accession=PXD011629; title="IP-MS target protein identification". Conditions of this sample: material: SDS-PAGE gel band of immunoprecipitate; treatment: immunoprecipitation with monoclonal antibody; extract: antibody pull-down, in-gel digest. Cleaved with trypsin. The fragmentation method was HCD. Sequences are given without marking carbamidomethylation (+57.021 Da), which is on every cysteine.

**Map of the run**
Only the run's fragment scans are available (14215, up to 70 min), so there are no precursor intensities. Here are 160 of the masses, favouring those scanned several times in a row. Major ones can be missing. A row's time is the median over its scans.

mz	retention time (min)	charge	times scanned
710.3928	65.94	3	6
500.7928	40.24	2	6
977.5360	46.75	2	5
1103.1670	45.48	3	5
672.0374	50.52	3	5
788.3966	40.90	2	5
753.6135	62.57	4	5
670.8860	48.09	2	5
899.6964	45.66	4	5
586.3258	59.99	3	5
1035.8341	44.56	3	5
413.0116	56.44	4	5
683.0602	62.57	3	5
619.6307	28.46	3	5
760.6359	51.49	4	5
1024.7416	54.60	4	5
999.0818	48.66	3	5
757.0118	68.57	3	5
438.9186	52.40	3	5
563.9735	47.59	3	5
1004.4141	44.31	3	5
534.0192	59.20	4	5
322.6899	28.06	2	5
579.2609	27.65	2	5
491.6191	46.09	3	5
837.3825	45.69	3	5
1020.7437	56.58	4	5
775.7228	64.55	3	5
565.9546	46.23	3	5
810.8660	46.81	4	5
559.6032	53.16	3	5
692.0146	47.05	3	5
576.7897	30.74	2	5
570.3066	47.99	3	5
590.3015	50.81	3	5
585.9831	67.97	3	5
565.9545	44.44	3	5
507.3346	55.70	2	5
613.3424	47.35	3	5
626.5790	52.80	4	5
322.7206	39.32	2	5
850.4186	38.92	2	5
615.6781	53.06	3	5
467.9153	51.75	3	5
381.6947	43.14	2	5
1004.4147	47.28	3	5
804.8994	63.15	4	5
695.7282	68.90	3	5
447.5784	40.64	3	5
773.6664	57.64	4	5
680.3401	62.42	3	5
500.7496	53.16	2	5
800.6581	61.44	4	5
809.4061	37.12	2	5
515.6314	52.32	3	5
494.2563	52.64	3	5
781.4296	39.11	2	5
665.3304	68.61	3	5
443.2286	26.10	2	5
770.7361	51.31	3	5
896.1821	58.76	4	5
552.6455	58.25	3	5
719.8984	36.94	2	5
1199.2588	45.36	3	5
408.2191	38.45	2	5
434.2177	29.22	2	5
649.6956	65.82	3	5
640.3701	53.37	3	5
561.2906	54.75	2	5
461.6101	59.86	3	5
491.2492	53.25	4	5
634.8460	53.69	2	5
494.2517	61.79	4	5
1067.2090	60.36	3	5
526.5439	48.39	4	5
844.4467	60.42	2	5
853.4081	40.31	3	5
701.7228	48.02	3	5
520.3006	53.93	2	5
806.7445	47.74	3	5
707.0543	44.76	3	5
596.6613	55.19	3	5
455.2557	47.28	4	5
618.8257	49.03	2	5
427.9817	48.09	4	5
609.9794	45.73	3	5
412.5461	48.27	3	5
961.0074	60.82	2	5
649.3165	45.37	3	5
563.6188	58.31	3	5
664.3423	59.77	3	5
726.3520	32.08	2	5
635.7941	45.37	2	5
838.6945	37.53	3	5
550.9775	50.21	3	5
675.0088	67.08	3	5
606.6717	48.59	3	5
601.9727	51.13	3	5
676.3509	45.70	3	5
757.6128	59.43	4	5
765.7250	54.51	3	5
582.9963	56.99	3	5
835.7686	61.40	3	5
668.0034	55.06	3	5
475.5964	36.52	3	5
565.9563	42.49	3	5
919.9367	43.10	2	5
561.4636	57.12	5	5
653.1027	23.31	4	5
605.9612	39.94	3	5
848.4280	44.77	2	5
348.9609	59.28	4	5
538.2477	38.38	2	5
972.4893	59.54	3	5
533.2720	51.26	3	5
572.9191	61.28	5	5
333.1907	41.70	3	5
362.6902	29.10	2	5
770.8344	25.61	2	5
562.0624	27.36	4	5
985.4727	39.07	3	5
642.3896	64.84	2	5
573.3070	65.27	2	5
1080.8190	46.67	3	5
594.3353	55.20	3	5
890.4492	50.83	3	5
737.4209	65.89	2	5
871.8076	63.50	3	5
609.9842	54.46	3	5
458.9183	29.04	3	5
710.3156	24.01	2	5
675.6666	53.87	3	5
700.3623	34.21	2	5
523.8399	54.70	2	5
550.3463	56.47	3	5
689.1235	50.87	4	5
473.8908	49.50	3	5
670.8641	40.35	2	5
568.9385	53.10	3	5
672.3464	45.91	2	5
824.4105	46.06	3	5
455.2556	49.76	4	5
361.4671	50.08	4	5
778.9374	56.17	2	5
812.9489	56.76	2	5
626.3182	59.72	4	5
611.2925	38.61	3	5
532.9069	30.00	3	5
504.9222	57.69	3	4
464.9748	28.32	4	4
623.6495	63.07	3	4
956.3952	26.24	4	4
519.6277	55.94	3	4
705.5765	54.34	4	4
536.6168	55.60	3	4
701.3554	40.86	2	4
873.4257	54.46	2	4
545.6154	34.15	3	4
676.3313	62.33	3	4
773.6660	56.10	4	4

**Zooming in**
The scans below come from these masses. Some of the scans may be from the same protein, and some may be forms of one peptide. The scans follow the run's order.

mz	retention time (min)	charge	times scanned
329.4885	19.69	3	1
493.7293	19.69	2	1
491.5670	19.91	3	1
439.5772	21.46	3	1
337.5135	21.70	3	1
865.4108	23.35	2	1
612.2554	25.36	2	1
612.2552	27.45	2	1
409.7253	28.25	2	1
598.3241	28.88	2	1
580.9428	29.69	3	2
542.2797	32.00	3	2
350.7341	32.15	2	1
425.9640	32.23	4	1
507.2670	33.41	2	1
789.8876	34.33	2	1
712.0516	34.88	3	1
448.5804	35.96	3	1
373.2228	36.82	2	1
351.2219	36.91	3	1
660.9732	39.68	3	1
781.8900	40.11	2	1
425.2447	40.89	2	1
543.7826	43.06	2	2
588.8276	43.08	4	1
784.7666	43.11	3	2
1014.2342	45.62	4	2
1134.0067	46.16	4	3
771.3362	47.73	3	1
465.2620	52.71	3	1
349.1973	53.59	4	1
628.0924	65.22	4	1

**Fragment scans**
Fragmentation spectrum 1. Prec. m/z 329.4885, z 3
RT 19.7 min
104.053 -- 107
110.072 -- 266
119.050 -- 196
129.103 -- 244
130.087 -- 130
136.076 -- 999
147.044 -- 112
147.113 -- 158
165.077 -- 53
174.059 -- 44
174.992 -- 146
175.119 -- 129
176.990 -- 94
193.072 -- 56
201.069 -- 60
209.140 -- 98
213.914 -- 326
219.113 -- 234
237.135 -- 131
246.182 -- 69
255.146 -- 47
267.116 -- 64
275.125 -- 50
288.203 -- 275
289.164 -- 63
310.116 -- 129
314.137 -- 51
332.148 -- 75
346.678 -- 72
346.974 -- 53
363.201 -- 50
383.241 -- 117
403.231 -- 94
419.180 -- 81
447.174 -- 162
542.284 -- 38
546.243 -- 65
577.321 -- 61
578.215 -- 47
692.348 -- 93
Interpretation: YMDGHHVK, high, 99%
Fragment assignments:
y1	147.113
y2	246.182
y3	383.241
y5	577.321
y5++	289.164
y6	692.348
y6++	346.678
y1-H2O	129.103
y1-NH3	130.087
a2	267.116
internal HV-CO	209.140
internal HV	237.135
internal HH	275.125
internal DGH	310.116
internal GHH	332.148
internal DGHH	447.174
imm. M	104.053
imm. H	110.072
imm. Y	136.076

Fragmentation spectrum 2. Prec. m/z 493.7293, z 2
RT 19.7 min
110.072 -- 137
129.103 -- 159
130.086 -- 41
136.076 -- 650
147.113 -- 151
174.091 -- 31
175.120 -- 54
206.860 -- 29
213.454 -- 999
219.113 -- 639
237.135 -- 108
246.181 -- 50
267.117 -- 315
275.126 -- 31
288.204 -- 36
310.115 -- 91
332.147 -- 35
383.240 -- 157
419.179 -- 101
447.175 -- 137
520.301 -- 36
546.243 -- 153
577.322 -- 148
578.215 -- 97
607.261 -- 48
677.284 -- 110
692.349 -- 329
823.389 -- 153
Same neutral mass as scan 1, in a different charge state and at about the same time. Recurring here: scan 1's y1, y2, y3, y5 and y6.
Interpretation: YMDGHHVK, high, 99%
Fragment assignments:
y1	147.113
y2	246.181
y3	383.240
y4	520.301
y5	577.322
y6	692.349
y7	823.389
y1-H2O	129.103
y1-NH3	130.086
a2	267.117
internal HV	237.135
internal HH	275.126
internal DGH	310.115
internal GHH	332.147
internal DGHH	447.175
imm. H	110.072
imm. Y	136.076

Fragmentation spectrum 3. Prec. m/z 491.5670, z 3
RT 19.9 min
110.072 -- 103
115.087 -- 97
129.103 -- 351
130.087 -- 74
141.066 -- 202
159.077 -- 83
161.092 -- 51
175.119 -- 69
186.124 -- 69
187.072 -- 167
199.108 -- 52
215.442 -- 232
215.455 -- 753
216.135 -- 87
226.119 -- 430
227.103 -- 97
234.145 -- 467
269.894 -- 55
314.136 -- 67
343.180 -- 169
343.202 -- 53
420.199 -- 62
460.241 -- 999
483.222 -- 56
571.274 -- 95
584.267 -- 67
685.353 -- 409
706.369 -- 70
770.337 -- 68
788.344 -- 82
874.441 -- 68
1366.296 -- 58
Interpretation: ADGKEEGTPQPESK, fairly high, 90%
Fragment assignments:
y2	234.145
y4	460.241
y6	685.353
y6++	343.180
b2	187.072
b8	788.344
y1-H2O	129.103
y1-NH3	130.087
y2-H2O	216.135
y5-NH3	571.274
b5-H2O	483.222
b8-H2O	770.337
a2	159.077
internal GK	186.124
internal TP	199.108
internal PQ	226.119
internal PE	227.103
internal PES	314.136

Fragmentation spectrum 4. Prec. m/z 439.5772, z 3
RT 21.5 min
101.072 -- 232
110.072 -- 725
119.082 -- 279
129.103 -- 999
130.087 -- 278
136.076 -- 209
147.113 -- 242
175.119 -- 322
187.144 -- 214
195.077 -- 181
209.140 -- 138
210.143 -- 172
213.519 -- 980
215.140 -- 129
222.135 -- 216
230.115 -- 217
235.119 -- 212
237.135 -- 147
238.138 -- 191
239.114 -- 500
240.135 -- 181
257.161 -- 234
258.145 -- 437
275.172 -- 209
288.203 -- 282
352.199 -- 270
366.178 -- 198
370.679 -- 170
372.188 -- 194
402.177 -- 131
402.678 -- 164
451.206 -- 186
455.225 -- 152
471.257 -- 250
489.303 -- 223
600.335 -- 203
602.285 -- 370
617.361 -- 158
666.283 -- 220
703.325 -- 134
Interpretation: GKGEVTQQTIQK, high, 99%
Fragment assignments:
y1	147.113
y2	275.172
y4	489.303
y5	617.361
b4	372.188
b5	471.257
y1-H2O	129.103
y1-NH3	130.087
y2-H2O	257.161
y2-NH3	258.145
y5-NH3	600.335
imm. Q	101.072

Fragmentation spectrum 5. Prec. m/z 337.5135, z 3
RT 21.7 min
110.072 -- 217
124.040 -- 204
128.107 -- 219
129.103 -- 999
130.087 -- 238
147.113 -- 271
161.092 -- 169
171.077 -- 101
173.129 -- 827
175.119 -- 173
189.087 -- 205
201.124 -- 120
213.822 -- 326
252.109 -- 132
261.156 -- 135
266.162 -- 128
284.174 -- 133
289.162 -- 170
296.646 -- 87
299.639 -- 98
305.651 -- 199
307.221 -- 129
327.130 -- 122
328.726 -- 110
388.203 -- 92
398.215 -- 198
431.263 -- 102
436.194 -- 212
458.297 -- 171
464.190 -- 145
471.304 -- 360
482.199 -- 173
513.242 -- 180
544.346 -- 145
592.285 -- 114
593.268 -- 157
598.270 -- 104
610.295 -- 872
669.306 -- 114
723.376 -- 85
Interpretation: VTSLPDNHK, high, 99%
Fragment assignments:
y1	147.113
y2	284.174
y3	398.215
y4	513.242
y5	610.295
y5++	305.651
y6	723.376
b2	201.124
y1-H2O	129.103
y1-NH3	130.087
y2-H2O	266.162
y5-H2O	592.285
y5-NH3	593.268
y5-H2O++	296.646
a2	173.129
internal TS-CO	161.092
internal TS-H2O	171.077
internal TS	189.087
internal NH	252.109
internal PDN	327.130
internal PDNH	464.190
imm. H	110.072

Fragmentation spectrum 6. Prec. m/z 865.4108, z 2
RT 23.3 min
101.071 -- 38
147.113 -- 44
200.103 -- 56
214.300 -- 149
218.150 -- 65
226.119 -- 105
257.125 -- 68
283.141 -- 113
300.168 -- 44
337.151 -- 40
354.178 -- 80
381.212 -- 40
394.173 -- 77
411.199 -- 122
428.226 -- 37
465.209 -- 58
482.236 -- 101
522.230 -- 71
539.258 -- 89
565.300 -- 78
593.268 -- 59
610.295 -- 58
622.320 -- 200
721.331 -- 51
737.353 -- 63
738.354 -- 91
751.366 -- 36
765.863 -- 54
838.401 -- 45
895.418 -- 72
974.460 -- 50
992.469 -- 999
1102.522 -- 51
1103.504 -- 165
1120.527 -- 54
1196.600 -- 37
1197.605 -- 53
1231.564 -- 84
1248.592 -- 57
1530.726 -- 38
Interpretation: AQGPQQQPGSEGPSYAK, high, 99%
Fragment assignments:
y1	147.113
y2	218.150
y3	381.212
y5	565.300
y6	622.320
y7	751.366
y8	838.401
y9	895.418
y10	992.469
y11	1120.527
y12	1248.592
y14++	737.353
y15	1530.726
y15++	765.863
b2	200.103
b3	257.125
b4	354.178
b5	482.236
b6	610.295
b7	738.354
y10-H2O	974.460
y11-H2O	1102.522
y11-NH3	1103.504
y12-NH3	1231.564
b4-NH3	337.151
b5-NH3	465.209
b6-NH3	593.268
b7-NH3	721.331
internal PQ	226.119
internal QGP	283.141
internal QGPQ	411.199
imm. Q	101.071

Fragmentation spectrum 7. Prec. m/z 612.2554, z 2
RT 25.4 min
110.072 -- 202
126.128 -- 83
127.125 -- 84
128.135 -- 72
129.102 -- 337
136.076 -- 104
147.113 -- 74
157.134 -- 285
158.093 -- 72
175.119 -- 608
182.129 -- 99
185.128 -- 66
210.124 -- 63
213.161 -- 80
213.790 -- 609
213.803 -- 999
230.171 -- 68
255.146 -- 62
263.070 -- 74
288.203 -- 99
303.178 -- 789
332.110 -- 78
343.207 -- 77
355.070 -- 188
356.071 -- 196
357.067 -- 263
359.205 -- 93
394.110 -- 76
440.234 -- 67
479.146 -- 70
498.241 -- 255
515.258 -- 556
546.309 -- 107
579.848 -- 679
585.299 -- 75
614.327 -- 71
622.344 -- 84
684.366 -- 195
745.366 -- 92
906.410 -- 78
Interpretation: TDDM[Oxidation]MVPDQR, high, 99%
Fragment assignments:
y1	175.119
y2	303.178
y4	515.258
y5	614.327
y6	745.366
b3	332.110
b4	479.146
y1-NH3	158.093
internal DM[Oxidation]M	394.110

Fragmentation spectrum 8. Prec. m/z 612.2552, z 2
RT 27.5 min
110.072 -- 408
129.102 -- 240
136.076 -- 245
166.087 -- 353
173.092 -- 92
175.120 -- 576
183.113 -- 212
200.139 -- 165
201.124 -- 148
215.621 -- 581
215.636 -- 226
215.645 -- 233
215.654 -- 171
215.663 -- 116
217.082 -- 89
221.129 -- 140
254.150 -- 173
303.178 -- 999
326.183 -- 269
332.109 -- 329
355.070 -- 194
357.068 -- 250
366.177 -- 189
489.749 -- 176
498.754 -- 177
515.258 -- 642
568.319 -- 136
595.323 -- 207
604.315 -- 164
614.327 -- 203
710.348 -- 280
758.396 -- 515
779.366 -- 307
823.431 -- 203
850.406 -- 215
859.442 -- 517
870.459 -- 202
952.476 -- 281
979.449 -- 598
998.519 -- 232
Same precursor as scan 7, but 2 min later. Recurring here: that scan's b3, y1, y2, y4 and y5.
Interpretation: TDDM[Oxidation]MVPDQR, low, 55% or TDDMM[Oxidation]VPDQR, low, 45%
Too few site-determining ions to place the modification firmly.
Fragment assignments, taking the likeliest candidate:
y1	175.120
y2	303.178
y4	515.258
y5	614.327
b2	217.082
b3	332.109

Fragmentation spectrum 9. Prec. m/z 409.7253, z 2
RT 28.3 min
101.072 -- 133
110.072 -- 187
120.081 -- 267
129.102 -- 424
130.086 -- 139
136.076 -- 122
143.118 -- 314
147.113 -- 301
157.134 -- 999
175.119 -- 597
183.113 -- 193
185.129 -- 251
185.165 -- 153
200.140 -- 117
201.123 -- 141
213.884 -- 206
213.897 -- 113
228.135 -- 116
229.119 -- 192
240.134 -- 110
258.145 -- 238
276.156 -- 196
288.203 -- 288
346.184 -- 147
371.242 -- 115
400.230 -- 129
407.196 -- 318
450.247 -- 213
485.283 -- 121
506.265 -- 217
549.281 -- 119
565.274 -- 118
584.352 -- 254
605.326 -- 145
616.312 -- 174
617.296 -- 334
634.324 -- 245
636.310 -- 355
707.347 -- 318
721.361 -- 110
Interpretation: ALQVMEK, high, 99%
Fragment assignments:
y1	147.113
y2	276.156
y3	407.196
y4	506.265
y5	634.324
b2	185.129
y1-H2O	129.102
y1-NH3	130.086
y2-H2O	258.145
y5-H2O	616.312
y5-NH3	617.296
a2	157.134
imm. Q	101.072

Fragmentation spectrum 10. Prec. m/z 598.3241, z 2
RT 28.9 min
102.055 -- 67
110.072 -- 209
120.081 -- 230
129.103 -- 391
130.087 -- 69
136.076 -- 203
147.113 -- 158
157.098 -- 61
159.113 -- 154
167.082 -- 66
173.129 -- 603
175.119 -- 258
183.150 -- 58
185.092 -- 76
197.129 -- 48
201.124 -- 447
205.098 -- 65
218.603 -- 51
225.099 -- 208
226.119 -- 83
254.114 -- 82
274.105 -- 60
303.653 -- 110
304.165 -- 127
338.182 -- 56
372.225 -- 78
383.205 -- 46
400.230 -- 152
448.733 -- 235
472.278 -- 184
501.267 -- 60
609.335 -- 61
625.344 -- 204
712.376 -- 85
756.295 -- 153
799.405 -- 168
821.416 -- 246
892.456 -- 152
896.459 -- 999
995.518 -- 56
Interpretation: SIVPSSPQPQR, high, 99%
Fragment assignments:
y1	175.119
y3	400.230
y5	625.344
y6	712.376
y7	799.405
y8	896.459
y8++	448.733
y9	995.518
b2	201.124
y3-NH3	383.205
a2	173.129
internal PS-CO	157.098
internal PS-H2O	167.082
internal PS	185.092
internal VP	197.129
internal PQ	226.119

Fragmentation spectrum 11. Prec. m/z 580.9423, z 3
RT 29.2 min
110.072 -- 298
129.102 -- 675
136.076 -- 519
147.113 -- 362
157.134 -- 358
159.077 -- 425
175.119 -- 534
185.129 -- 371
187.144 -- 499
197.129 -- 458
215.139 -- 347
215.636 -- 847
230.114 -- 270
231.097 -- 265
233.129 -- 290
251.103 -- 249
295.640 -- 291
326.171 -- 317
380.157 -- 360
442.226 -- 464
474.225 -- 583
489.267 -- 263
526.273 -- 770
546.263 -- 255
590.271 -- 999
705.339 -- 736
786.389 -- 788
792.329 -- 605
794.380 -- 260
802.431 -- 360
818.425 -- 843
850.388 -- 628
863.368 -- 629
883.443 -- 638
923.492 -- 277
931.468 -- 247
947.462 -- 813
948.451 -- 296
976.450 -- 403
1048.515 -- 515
Interpretation: QGPGGPTQAPPYPGM[Oxidation]NR, fairly high, 90%
Fragment assignments:
y1	175.119
y5	590.271
y5++	295.640
y7	850.388
y8++	474.225
b9	794.380
y5-CH4SO	526.273
y7-CH4SO	786.389
y8-CH4SO	883.443
y8-CH4SO++	442.226
b5-NH3	380.157
imm. Y	136.076

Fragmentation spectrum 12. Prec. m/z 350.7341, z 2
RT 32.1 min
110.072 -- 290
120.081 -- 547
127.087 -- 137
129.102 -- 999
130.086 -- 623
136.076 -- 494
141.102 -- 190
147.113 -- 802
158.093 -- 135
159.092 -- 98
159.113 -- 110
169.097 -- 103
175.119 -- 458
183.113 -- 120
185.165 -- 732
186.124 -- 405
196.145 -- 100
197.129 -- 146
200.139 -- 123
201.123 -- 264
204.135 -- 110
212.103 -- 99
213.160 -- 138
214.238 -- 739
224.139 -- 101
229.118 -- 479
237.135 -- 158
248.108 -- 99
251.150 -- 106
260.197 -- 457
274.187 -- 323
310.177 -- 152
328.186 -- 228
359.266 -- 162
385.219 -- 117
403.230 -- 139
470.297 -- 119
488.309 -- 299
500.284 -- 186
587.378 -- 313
Interpretation: unassigned

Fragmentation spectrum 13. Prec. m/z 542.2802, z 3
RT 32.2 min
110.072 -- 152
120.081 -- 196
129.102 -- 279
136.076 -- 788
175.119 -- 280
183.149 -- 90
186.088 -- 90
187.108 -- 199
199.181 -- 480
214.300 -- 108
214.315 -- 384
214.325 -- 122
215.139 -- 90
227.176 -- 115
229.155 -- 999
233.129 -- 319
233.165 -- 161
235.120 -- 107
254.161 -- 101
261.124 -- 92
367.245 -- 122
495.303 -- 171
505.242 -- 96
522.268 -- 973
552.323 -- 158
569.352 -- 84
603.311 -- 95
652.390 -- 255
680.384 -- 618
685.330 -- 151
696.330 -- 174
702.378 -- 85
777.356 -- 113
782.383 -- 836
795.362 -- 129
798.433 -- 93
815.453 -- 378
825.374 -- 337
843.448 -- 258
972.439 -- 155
Interpretation: RPIQGQYPYPYSR, high, 99%
Fragment assignments:
y1	175.119
y4	522.268
y5	685.330
y6	782.383
b2	254.161
b3	367.245
b4	495.303
b5	552.323
b6	680.384
b7	843.448
y4-NH3	505.242
a6	652.390
a7	815.453
internal QG	186.088
internal YP-CO	233.129
internal YP	261.124
imm. Y	136.076

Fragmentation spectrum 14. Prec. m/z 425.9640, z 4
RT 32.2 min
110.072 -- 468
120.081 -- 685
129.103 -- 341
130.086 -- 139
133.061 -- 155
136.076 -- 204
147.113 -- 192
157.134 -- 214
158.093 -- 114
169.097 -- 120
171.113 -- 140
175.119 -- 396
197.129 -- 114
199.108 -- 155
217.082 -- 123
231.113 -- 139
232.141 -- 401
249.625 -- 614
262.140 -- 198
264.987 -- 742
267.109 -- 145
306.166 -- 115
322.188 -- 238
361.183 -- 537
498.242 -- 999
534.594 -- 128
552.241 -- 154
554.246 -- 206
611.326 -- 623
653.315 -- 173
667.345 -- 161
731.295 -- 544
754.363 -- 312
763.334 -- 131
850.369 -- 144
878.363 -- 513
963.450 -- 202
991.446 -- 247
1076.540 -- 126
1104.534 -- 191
Interpretation: VDENRSEFLLHEGR, fairly high, 90%
Fragment assignments:
y1	175.119
y2	232.141
y3	361.183
y4	498.242
y4++	249.625
y5	611.326
y5++	306.166
y13+++	534.594
y1-NH3	158.093
internal SE	217.082
internal HE	267.109
imm. H	110.072
imm. F	120.081

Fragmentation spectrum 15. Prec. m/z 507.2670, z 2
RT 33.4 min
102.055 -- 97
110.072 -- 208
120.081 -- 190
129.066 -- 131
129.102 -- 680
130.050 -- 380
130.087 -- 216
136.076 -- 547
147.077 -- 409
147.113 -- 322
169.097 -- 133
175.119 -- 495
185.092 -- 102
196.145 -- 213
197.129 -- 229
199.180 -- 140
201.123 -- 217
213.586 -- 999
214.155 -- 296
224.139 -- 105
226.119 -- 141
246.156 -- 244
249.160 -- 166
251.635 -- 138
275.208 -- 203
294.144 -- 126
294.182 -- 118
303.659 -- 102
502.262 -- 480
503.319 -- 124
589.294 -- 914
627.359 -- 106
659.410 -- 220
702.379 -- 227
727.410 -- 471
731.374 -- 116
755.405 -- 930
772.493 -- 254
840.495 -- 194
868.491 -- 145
Interpretation: unknown

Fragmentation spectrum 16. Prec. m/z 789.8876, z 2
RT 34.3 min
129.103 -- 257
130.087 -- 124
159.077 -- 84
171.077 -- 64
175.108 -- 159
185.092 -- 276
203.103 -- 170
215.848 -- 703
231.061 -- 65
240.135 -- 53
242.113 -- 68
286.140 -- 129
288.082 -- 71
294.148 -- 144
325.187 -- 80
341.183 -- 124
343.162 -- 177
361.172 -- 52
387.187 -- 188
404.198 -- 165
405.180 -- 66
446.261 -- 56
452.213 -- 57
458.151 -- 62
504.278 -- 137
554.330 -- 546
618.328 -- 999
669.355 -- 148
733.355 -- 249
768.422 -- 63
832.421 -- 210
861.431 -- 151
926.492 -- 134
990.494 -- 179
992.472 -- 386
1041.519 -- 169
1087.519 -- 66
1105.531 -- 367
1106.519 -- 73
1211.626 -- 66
Interpretation: TTTGLDSAVDPVQM[Oxidation]K, high, 99%
Fragment assignments:
y2	294.148
y5	618.328
y6	733.355
y7	832.421
y9	990.494
b2	203.103
b4	361.172
y1-H2O	129.103
y1-NH3	130.087
y3-H2O	404.198
y3-NH3	405.180
y5-CH4SO	554.330
y6-CH4SO	669.355
y7-CH4SO	768.422
y9-CH4SO	926.492
y10-CH4SO	1041.519
y10-H2O	1087.519
y12-CH4SO	1211.626
b2-H2O	185.092
b3-H2O	286.140
b4-H2O	343.162
a2	175.108
internal TG	159.077
internal PVQ	325.187
internal TGLD	387.187
Likely also present: DDGSTLMEIDGDKGK (2+, m/z 790.86): b2 231.061, b3 288.082, y5 504.278, y8 861.431, y9 992.472

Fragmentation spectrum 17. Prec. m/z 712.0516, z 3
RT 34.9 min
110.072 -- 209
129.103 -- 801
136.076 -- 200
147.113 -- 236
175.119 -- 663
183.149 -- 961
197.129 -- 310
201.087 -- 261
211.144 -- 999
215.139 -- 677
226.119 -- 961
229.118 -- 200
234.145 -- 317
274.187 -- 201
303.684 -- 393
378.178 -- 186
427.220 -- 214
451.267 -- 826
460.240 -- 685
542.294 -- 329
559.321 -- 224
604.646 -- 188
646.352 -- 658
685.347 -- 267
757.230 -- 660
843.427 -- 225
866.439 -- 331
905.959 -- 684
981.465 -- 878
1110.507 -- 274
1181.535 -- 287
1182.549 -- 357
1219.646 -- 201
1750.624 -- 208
Compared with scan 3, the neutral mass is about 661.45 Da heavier. The peaks in common include that scan's y2, y4 and y6.
Interpretation: LPLPLKADGKEEGTPQPESK, fairly high, 90%
Fragment assignments:
y1	147.113
y2	234.145
y4	460.240
y6	685.347
y8	843.427
y17++	905.959
b2	211.144
y1-H2O	129.103
a2	183.149
Likely also present: ELAEDGYSGVEVR (2+, m/z 712.34): y1 175.119, y2 274.187, y5 559.321, y6 646.352, y8 866.439, y9 981.465, y10 1110.507

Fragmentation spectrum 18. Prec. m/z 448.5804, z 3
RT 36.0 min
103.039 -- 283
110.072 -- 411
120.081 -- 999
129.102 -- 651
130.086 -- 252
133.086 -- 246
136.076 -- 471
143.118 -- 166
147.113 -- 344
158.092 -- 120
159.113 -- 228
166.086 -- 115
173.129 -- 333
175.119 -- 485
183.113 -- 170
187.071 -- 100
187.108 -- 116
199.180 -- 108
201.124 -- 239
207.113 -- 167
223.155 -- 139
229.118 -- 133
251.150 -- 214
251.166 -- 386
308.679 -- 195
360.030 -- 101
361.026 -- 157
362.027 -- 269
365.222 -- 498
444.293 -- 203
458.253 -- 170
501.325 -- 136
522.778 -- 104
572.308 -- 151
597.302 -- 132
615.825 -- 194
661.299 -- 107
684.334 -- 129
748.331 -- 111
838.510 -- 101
Interpretation: SITSHASKSQGIK, medium, 70%
Fragment assignments:
y1	147.113
y3++	159.113
y11++	572.308
b2	201.124
b6	597.302
b7	684.334
y1-H2O	129.102
y1-NH3	130.086
b2-H2O	183.113
a2	173.129
imm. H	110.072

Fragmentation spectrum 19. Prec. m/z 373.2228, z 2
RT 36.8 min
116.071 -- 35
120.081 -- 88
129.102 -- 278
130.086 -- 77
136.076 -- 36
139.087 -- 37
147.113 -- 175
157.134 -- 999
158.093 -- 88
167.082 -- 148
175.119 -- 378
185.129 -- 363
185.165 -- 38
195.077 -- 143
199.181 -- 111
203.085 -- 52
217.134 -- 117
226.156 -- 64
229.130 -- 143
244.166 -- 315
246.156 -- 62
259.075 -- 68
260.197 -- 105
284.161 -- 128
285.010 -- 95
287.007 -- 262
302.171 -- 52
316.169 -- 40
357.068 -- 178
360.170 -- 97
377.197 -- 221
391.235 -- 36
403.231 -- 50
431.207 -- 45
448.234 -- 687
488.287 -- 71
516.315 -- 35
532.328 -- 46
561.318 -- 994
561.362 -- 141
Interpretation: ALLAMAR, high, 98%
Fragment assignments:
y1	175.119
y2	246.156
y3	377.197
y4	448.234
y5	561.318
b2	185.129
y1-NH3	158.093
y2-NH3	229.130
y3-NH3	360.170
y4-NH3	431.207
a2	157.134
internal AM	203.085
internal LAM	316.169

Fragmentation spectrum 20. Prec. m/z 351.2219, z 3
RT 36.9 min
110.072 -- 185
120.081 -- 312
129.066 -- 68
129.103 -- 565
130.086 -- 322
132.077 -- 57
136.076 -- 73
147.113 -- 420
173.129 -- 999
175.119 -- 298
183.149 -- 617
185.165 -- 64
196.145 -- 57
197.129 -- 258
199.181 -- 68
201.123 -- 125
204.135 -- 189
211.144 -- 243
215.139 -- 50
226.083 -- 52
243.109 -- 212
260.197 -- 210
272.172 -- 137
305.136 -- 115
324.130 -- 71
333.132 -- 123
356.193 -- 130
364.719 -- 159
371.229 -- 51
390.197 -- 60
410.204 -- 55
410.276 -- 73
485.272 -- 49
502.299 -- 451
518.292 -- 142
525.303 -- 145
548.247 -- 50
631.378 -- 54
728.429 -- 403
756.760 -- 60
Relative to scan 17, the neutral mass is about 1082.49 Da lighter. Shared peaks include scan 17's b2 and y1. Shifted by that mass, divided by the ion's charge: scan 17's y17++ to 364.719 (y7++ here).
Interpretation: LPLPLKADGK, high, 99%
Fragment assignments:
y1	147.113
y2	204.135
y4	390.197
y5	518.292
y6	631.378
y7	728.429
y7++	364.719
b2	211.144
y1-H2O	129.103
y1-NH3	130.086
a2	183.149
internal PLKA	410.276
internal PLKAD	525.303

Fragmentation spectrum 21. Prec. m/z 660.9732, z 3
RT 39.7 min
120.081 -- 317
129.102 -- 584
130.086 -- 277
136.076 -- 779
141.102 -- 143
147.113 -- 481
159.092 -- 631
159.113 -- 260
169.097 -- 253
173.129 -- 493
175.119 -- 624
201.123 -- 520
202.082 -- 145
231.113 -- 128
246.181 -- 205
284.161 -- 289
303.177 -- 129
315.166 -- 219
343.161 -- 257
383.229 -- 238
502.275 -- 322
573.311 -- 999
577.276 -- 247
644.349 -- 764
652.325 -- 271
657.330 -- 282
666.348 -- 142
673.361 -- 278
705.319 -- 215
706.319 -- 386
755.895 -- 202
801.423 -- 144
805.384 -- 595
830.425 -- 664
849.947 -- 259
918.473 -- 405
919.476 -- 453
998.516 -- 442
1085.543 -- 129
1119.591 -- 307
Interpretation: DM[Oxidation]GAQYAAASPAWAAAQQR via the M+1 peak, fairly high, 90%
Fragment assignments:
y1	175.119
y2	303.177
y4	502.275
y5	573.311
y6	644.349
y7	830.425
y9	998.516
y10	1085.543
imm. Y	136.076
imm. W	159.092

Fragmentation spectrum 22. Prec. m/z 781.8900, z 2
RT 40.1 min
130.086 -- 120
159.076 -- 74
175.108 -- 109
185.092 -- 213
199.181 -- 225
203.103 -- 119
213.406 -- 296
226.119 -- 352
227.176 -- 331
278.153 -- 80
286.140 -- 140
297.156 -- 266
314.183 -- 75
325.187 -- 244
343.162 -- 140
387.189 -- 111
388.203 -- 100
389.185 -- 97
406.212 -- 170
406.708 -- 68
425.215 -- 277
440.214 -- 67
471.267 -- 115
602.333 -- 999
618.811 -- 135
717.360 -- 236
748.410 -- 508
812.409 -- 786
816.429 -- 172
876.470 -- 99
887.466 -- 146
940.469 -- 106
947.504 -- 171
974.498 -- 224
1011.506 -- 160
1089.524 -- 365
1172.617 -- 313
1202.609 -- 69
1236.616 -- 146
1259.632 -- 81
Compared with scan 16, the neutral mass is about 16.00 Da lighter. Recurring here: that scan's b2. Moved by the same mass: that scan's y2 to 278.153, y5 to 602.333, y6 to 717.360, y7 to 816.429, y9 to 974.498.
Interpretation: TTTGLDSAVDPVQMK, high, 99%
Fragment assignments:
y2	278.153
y3	406.212
y5	602.333
y6	717.360
y7	816.429
y8	887.466
y9	974.498
y10	1089.524
y11	1202.609
y12	1259.632
b2	203.103
y1-NH3	130.086
y3-H2O	388.203
y3-NH3	389.185
b2-H2O	185.092
b3-H2O	286.140
b4-H2O	343.162
a2	175.108
internal TG	159.076
internal PVQ	325.187
internal TGLD	387.189
internal DPVQ	440.214
Likely also present: LLVPQAQPPM[Oxidation]PAQR (2+, m/z 781.43): b2 227.176, y4 471.267, y7 812.409, y8 940.469, y9 1011.506, y11 1236.616

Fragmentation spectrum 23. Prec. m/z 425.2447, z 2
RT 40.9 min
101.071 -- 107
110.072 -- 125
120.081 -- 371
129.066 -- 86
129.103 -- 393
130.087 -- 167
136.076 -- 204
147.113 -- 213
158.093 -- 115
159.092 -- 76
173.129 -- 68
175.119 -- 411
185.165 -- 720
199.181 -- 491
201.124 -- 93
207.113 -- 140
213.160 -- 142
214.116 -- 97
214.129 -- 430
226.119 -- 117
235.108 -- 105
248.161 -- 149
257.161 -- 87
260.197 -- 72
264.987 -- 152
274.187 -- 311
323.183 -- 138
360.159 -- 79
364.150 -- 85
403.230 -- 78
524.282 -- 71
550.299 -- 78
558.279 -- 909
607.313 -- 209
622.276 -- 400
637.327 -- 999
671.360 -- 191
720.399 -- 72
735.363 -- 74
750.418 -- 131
Interpretation: VISFEVR, high, 98%
Fragment assignments:
y1	175.119
y2	274.187
y3	403.230
y4	550.299
y5	637.327
y6	750.418
b2	213.160
y1-NH3	158.093
y2-NH3	257.161
a2	185.165
internal SFE	364.150
imm. F	120.081

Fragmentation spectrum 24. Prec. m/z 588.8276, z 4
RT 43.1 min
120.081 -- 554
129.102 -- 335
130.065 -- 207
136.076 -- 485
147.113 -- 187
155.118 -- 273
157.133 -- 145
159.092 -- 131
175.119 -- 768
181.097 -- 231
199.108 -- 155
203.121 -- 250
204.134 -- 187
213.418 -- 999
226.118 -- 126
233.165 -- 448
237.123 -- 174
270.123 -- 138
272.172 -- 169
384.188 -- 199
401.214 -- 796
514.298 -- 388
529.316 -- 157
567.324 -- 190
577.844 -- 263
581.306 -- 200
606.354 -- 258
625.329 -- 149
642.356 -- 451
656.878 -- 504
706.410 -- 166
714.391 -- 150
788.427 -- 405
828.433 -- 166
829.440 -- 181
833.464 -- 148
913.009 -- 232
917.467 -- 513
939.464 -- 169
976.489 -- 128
Interpretation: VMPTVPTSQVTGPPPQPPPIRR, fairly high, 90%
Fragment assignments:
y1	175.119
y9++	529.316
y10++	577.844
y11++	606.354
y12++	656.878
y13++	706.410
y17++	913.009
a2	203.121

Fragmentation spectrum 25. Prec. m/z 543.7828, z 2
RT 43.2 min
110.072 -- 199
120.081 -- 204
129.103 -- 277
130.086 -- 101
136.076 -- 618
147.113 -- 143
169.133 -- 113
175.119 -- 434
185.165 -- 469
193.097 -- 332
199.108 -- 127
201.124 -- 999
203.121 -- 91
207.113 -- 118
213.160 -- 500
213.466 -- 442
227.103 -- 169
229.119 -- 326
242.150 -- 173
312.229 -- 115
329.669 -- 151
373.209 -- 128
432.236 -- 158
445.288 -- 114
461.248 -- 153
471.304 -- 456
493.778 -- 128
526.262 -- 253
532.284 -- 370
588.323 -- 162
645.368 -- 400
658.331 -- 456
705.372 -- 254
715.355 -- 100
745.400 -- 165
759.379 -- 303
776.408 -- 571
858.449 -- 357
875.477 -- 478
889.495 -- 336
Interpretation: DIVTPEAWR, high, 99%
Fragment assignments:
y1	175.119
y3	432.236
y5	658.331
y5++	329.669
y6	759.379
y7	858.449
b2	229.119
a2	201.124
Likely also present: VLVMLAAQSR (2+, m/z 544.32): b2 213.160, b3 312.229, y4 461.248, y5 532.284, y6 645.368, y7 776.408, y8 875.477

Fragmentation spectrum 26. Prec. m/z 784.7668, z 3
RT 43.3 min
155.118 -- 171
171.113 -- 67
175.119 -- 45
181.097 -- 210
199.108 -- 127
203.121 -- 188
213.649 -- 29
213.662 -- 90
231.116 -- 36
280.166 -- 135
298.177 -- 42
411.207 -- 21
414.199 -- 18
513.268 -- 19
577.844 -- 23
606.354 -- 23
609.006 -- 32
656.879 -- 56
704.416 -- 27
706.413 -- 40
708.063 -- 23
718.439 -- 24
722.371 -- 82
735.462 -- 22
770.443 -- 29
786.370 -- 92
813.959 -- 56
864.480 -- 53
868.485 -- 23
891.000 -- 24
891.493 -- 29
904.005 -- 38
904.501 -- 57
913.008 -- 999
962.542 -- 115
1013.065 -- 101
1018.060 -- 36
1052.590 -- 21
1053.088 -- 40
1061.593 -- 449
The same neutral mass as scan 24, in a different charge state and at about the same time. The peaks in common include scan 24's y1, y10++, y11++, y12++, y13++ and y17++.
Interpretation: VMPTVPTSQVTGPPPQPPPIRR, high, 99%
Fragment assignments:
y1	175.119
y6	735.462
y10++	577.844
y11++	606.354
y12++	656.879
y13++	706.413
y14++	770.443
y15++	813.959
y16++	864.480
y17++	913.008
y18++	962.542
y19++	1013.065
y20++	1061.593
y20+++	708.063
b2	231.116
y6-NH3	718.439
y17-H2O++	904.005
y17-NH3++	904.501
y20-H2O++	1052.590
y20-NH3++	1053.088
b4-H2O	411.207
a2	203.121
internal PT-CO	171.113
internal PT-H2O	181.097
internal PT	199.108
internal PTV-H2O	280.166
internal PTV	298.177
internal PTSQ	414.199
internal PTSQV	513.268

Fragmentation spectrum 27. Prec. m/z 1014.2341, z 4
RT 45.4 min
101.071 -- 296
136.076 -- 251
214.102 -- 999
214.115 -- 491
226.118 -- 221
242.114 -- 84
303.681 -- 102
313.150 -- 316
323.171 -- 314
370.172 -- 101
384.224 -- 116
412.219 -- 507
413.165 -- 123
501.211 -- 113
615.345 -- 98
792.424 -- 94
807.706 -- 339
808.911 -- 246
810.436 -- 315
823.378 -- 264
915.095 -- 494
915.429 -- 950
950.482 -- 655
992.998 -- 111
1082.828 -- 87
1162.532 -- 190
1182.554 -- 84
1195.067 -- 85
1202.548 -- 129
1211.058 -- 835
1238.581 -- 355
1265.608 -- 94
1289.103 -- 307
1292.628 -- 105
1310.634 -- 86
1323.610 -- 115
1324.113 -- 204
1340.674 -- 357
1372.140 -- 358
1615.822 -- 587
Interpretation: SGPISPASIPGSQMPPQPPGSQSESSSHPALSQSPMPQER via the M+1 peak, low, 60%
Fragment assignments:
y12	1340.674
y22++	1162.532
y23++	1211.058
y23+++	807.706
y25++	1323.610
y26++	1372.140
y26+++	915.095
b3	242.114
b9	810.436
b14	1310.634
y23-NH3++	1202.548
b9-H2O	792.424
b14-H2O	1292.628
internal QSP	313.150
internal PPQ	323.171
internal PGSQ	370.172
internal PGSQM	501.211
imm. Q	101.071
y26+++ 13C	915.429
y25++ 13C	1324.113

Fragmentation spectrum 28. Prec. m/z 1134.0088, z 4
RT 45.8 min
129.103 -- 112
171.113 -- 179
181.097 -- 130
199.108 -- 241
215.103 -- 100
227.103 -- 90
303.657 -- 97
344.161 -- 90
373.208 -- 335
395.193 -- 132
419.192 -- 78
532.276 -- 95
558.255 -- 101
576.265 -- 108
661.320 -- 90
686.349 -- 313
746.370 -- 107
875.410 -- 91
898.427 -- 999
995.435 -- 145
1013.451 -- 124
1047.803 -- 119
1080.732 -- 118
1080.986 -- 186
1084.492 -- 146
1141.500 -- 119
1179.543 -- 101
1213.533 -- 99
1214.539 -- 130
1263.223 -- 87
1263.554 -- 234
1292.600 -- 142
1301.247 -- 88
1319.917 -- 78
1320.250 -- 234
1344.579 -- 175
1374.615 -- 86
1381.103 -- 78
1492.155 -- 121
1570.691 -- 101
Interpretation: none found

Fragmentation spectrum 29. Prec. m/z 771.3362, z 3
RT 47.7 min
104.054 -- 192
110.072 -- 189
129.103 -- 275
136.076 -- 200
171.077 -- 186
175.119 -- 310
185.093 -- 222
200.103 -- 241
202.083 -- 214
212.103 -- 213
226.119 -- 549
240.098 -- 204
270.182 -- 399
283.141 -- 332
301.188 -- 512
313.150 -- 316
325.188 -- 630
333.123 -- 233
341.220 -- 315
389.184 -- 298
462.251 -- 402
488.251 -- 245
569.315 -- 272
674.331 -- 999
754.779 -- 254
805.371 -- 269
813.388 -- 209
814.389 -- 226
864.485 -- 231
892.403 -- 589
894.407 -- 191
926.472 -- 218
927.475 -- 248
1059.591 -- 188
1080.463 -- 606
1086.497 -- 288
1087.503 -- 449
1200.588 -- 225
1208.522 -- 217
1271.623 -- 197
Interpretation: NSMTPNAPYQQGMSMPDVMGR, fairly high, 90%
Fragment assignments:
y1	175.119
y4	462.251
y6	674.331
y7	805.371
y8	892.403
y10	1080.463
y11	1208.522
b2	202.083
b3	333.123
internal PNA	283.141
internal TPN	313.150
internal PYQ	389.184
imm. M	104.054
imm. Y	136.076

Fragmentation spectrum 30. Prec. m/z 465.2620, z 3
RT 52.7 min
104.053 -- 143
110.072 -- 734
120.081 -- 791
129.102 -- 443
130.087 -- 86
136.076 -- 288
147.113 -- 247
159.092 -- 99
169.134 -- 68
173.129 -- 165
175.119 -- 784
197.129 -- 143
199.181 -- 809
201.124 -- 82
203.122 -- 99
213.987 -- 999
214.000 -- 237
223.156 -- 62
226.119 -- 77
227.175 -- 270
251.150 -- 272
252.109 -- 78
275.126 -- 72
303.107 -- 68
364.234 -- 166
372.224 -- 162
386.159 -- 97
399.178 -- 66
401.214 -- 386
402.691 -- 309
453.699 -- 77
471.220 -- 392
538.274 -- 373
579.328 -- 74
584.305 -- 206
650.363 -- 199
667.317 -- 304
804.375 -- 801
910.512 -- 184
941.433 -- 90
Interpretation: LILLHHEHPER, high, 99%
Fragment assignments:
y1	175.119
y3	401.214
y4	538.274
y5	667.317
y6	804.375
y6++	402.691
y7	941.433
y7++	471.220
y9++	584.305
b2	227.175
b6++	364.234
a2	199.181
internal LH-CO	223.156
internal LH	251.150
internal HH	275.126
imm. H	110.072

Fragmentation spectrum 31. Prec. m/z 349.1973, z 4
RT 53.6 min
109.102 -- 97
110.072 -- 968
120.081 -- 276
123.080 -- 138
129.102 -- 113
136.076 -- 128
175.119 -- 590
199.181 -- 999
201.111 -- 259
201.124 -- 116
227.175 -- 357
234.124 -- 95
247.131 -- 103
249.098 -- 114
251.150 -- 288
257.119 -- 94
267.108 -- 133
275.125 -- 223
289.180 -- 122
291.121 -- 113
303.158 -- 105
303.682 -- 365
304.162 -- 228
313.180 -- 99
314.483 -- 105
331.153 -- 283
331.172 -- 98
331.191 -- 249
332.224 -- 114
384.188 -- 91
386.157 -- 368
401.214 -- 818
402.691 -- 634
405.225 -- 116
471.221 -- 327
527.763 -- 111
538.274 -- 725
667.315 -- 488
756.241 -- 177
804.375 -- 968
The same neutral mass as scan 30, at another charge. The peaks in common include that scan's b2, y1, y3, y4, y5, y6, y6++ and y7++.
Interpretation: LILLHHEHPER, high, 99%
Fragment assignments:
y1	175.119
y2	304.162
y3	401.214
y3++	201.111
y4	538.274
y5	667.315
y6	804.375
y6++	402.691
y7++	471.221
y7+++	314.483
y8++	527.763
b2	227.175
y3-NH3	384.188
a2	199.181
internal HH-CO	247.131
internal HE-H2O	249.098
internal LH	251.150
internal HE	267.108
internal HH	275.125
imm. H	110.072

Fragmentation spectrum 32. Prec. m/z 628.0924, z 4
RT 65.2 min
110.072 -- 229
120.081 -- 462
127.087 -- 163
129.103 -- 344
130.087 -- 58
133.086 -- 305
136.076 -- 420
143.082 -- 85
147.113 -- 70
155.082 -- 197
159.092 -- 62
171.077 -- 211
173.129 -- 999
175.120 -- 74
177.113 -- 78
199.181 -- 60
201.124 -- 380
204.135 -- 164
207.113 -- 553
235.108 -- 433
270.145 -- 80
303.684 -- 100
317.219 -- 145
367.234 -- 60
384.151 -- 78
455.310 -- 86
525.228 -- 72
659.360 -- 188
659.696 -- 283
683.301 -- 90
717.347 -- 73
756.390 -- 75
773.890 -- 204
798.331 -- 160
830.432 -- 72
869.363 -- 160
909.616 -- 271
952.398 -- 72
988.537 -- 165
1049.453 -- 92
Interpretation: SLSFVPGNDAEMSKHPGLVLILGK, fairly high, 90%
Fragment assignments:
y1	147.113
y2	204.135
y3	317.219
y9	909.616
y9++	455.310
y19++	988.537
y19+++	659.360
b2	201.124
y1-H2O	129.103
y1-NH3	130.087
b3-H2O	270.145
a2	173.129
internal PG-CO	127.087
internal PG	155.082
internal SF-CO	207.113
internal SF	235.108
internal PGLV	367.234
internal PGND	384.151
imm. H	110.072
imm. F	120.081
y19+++ 13C	659.696

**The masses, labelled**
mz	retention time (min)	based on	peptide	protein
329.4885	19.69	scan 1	YMDGHHVK	TIMM50
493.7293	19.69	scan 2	YMDGHHVK	TIMM50
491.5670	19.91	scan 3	ADGKEEGTPQPESK	ARID1B
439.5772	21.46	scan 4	GKGEVTQQTIQK	SS18L1
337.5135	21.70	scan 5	VTSLPDNHK	MAIP1
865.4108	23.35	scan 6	AQGPQQQPGSEGPSYAK	TIMM50
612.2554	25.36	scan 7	TDDM[Oxidation]MVPDQR	ARID1B
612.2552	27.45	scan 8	TDDM[Oxidation]MVPDQR (site uncertain)	ARID1B
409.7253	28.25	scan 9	ALQVMEK	MRPS27
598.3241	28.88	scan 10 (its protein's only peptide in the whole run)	SIVPSSPQPQR	STIM2 (rests on one peptide)
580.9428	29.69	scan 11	QGPGGPTQAPPYPGM[Oxidation]NR	ARID1B
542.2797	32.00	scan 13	RPIQGQYPYPYSR	ARID1B
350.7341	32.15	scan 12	no label	-
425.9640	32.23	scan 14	VDENRSEFLLHEGR	ARID1B
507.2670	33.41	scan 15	no label	-
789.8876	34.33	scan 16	TTTGLDSAVDPVQM[Oxidation]K	YME1L1
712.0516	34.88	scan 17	LPLPLKADGKEEGTPQPESK	ARID1B
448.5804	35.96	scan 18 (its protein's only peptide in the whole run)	SITSHASKSQGIK (uncertain)	Interferon-induced very large GTPase 1 (A0AC58J0M7), if the peptide is right (rests on one peptide)
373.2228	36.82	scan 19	ALLAMAR	ARID1B
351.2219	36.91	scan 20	LPLPLKADGK	ARID1B
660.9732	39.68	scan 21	DM[Oxidation]GAQYAAASPAWAAAQQR via the M+1 peak	ARID1B
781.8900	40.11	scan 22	TTTGLDSAVDPVQMK	YME1L1
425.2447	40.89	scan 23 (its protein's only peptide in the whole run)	VISFEVR	TRMT61B (rests on one peptide)
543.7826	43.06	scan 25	DIVTPEAWR	ARID1B
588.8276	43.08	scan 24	VMPTVPTSQVTGPPPQPPPIRR	ARID1B
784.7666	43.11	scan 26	VMPTVPTSQVTGPPPQPPPIRR	ARID1B
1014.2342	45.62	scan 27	SGPISPASIPGSQMPPQPPGSQSESSSHPALSQSPMPQER via the M+1 peak (uncertain)	ARID1B, if the peptide is right
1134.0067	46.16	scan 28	no label	-
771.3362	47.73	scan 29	NSMTPNAPYQQGMSMPDVMGR	ARID1B
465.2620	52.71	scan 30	LILLHHEHPER	ARID1B
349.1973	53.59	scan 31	LILLHHEHPER	ARID1B
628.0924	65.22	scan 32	SLSFVPGNDAEMSKHPGLVLILGK	ARID1B

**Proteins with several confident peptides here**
- Scans 1, 2 and 6: 2 peptides of Mitochondrial import inner membrane translocase subunit TIM50 (TIMM50, Q3ZCQ8, Homo sapiens). These scans cover residues 48-64 and 225-232 of its 353 residues.
- Scans 3, 7, 8, 11, 13, 14, 17, 19, 20, 21, 24, 25, 26, 29, 30, 31 and 32: 14 peptides of AT-rich interactive domain-containing protein 1B (ARID1B, Q8NFD5, Homo sapiens). These scans cover residues 561-579, 1094-1113, 1322-1342, 1487-1499, 1549-1575, 1653-1674, 1700-1708, 2024-2058 and 2271-2291 of its 2319 residues. Scan 27 may belong here too.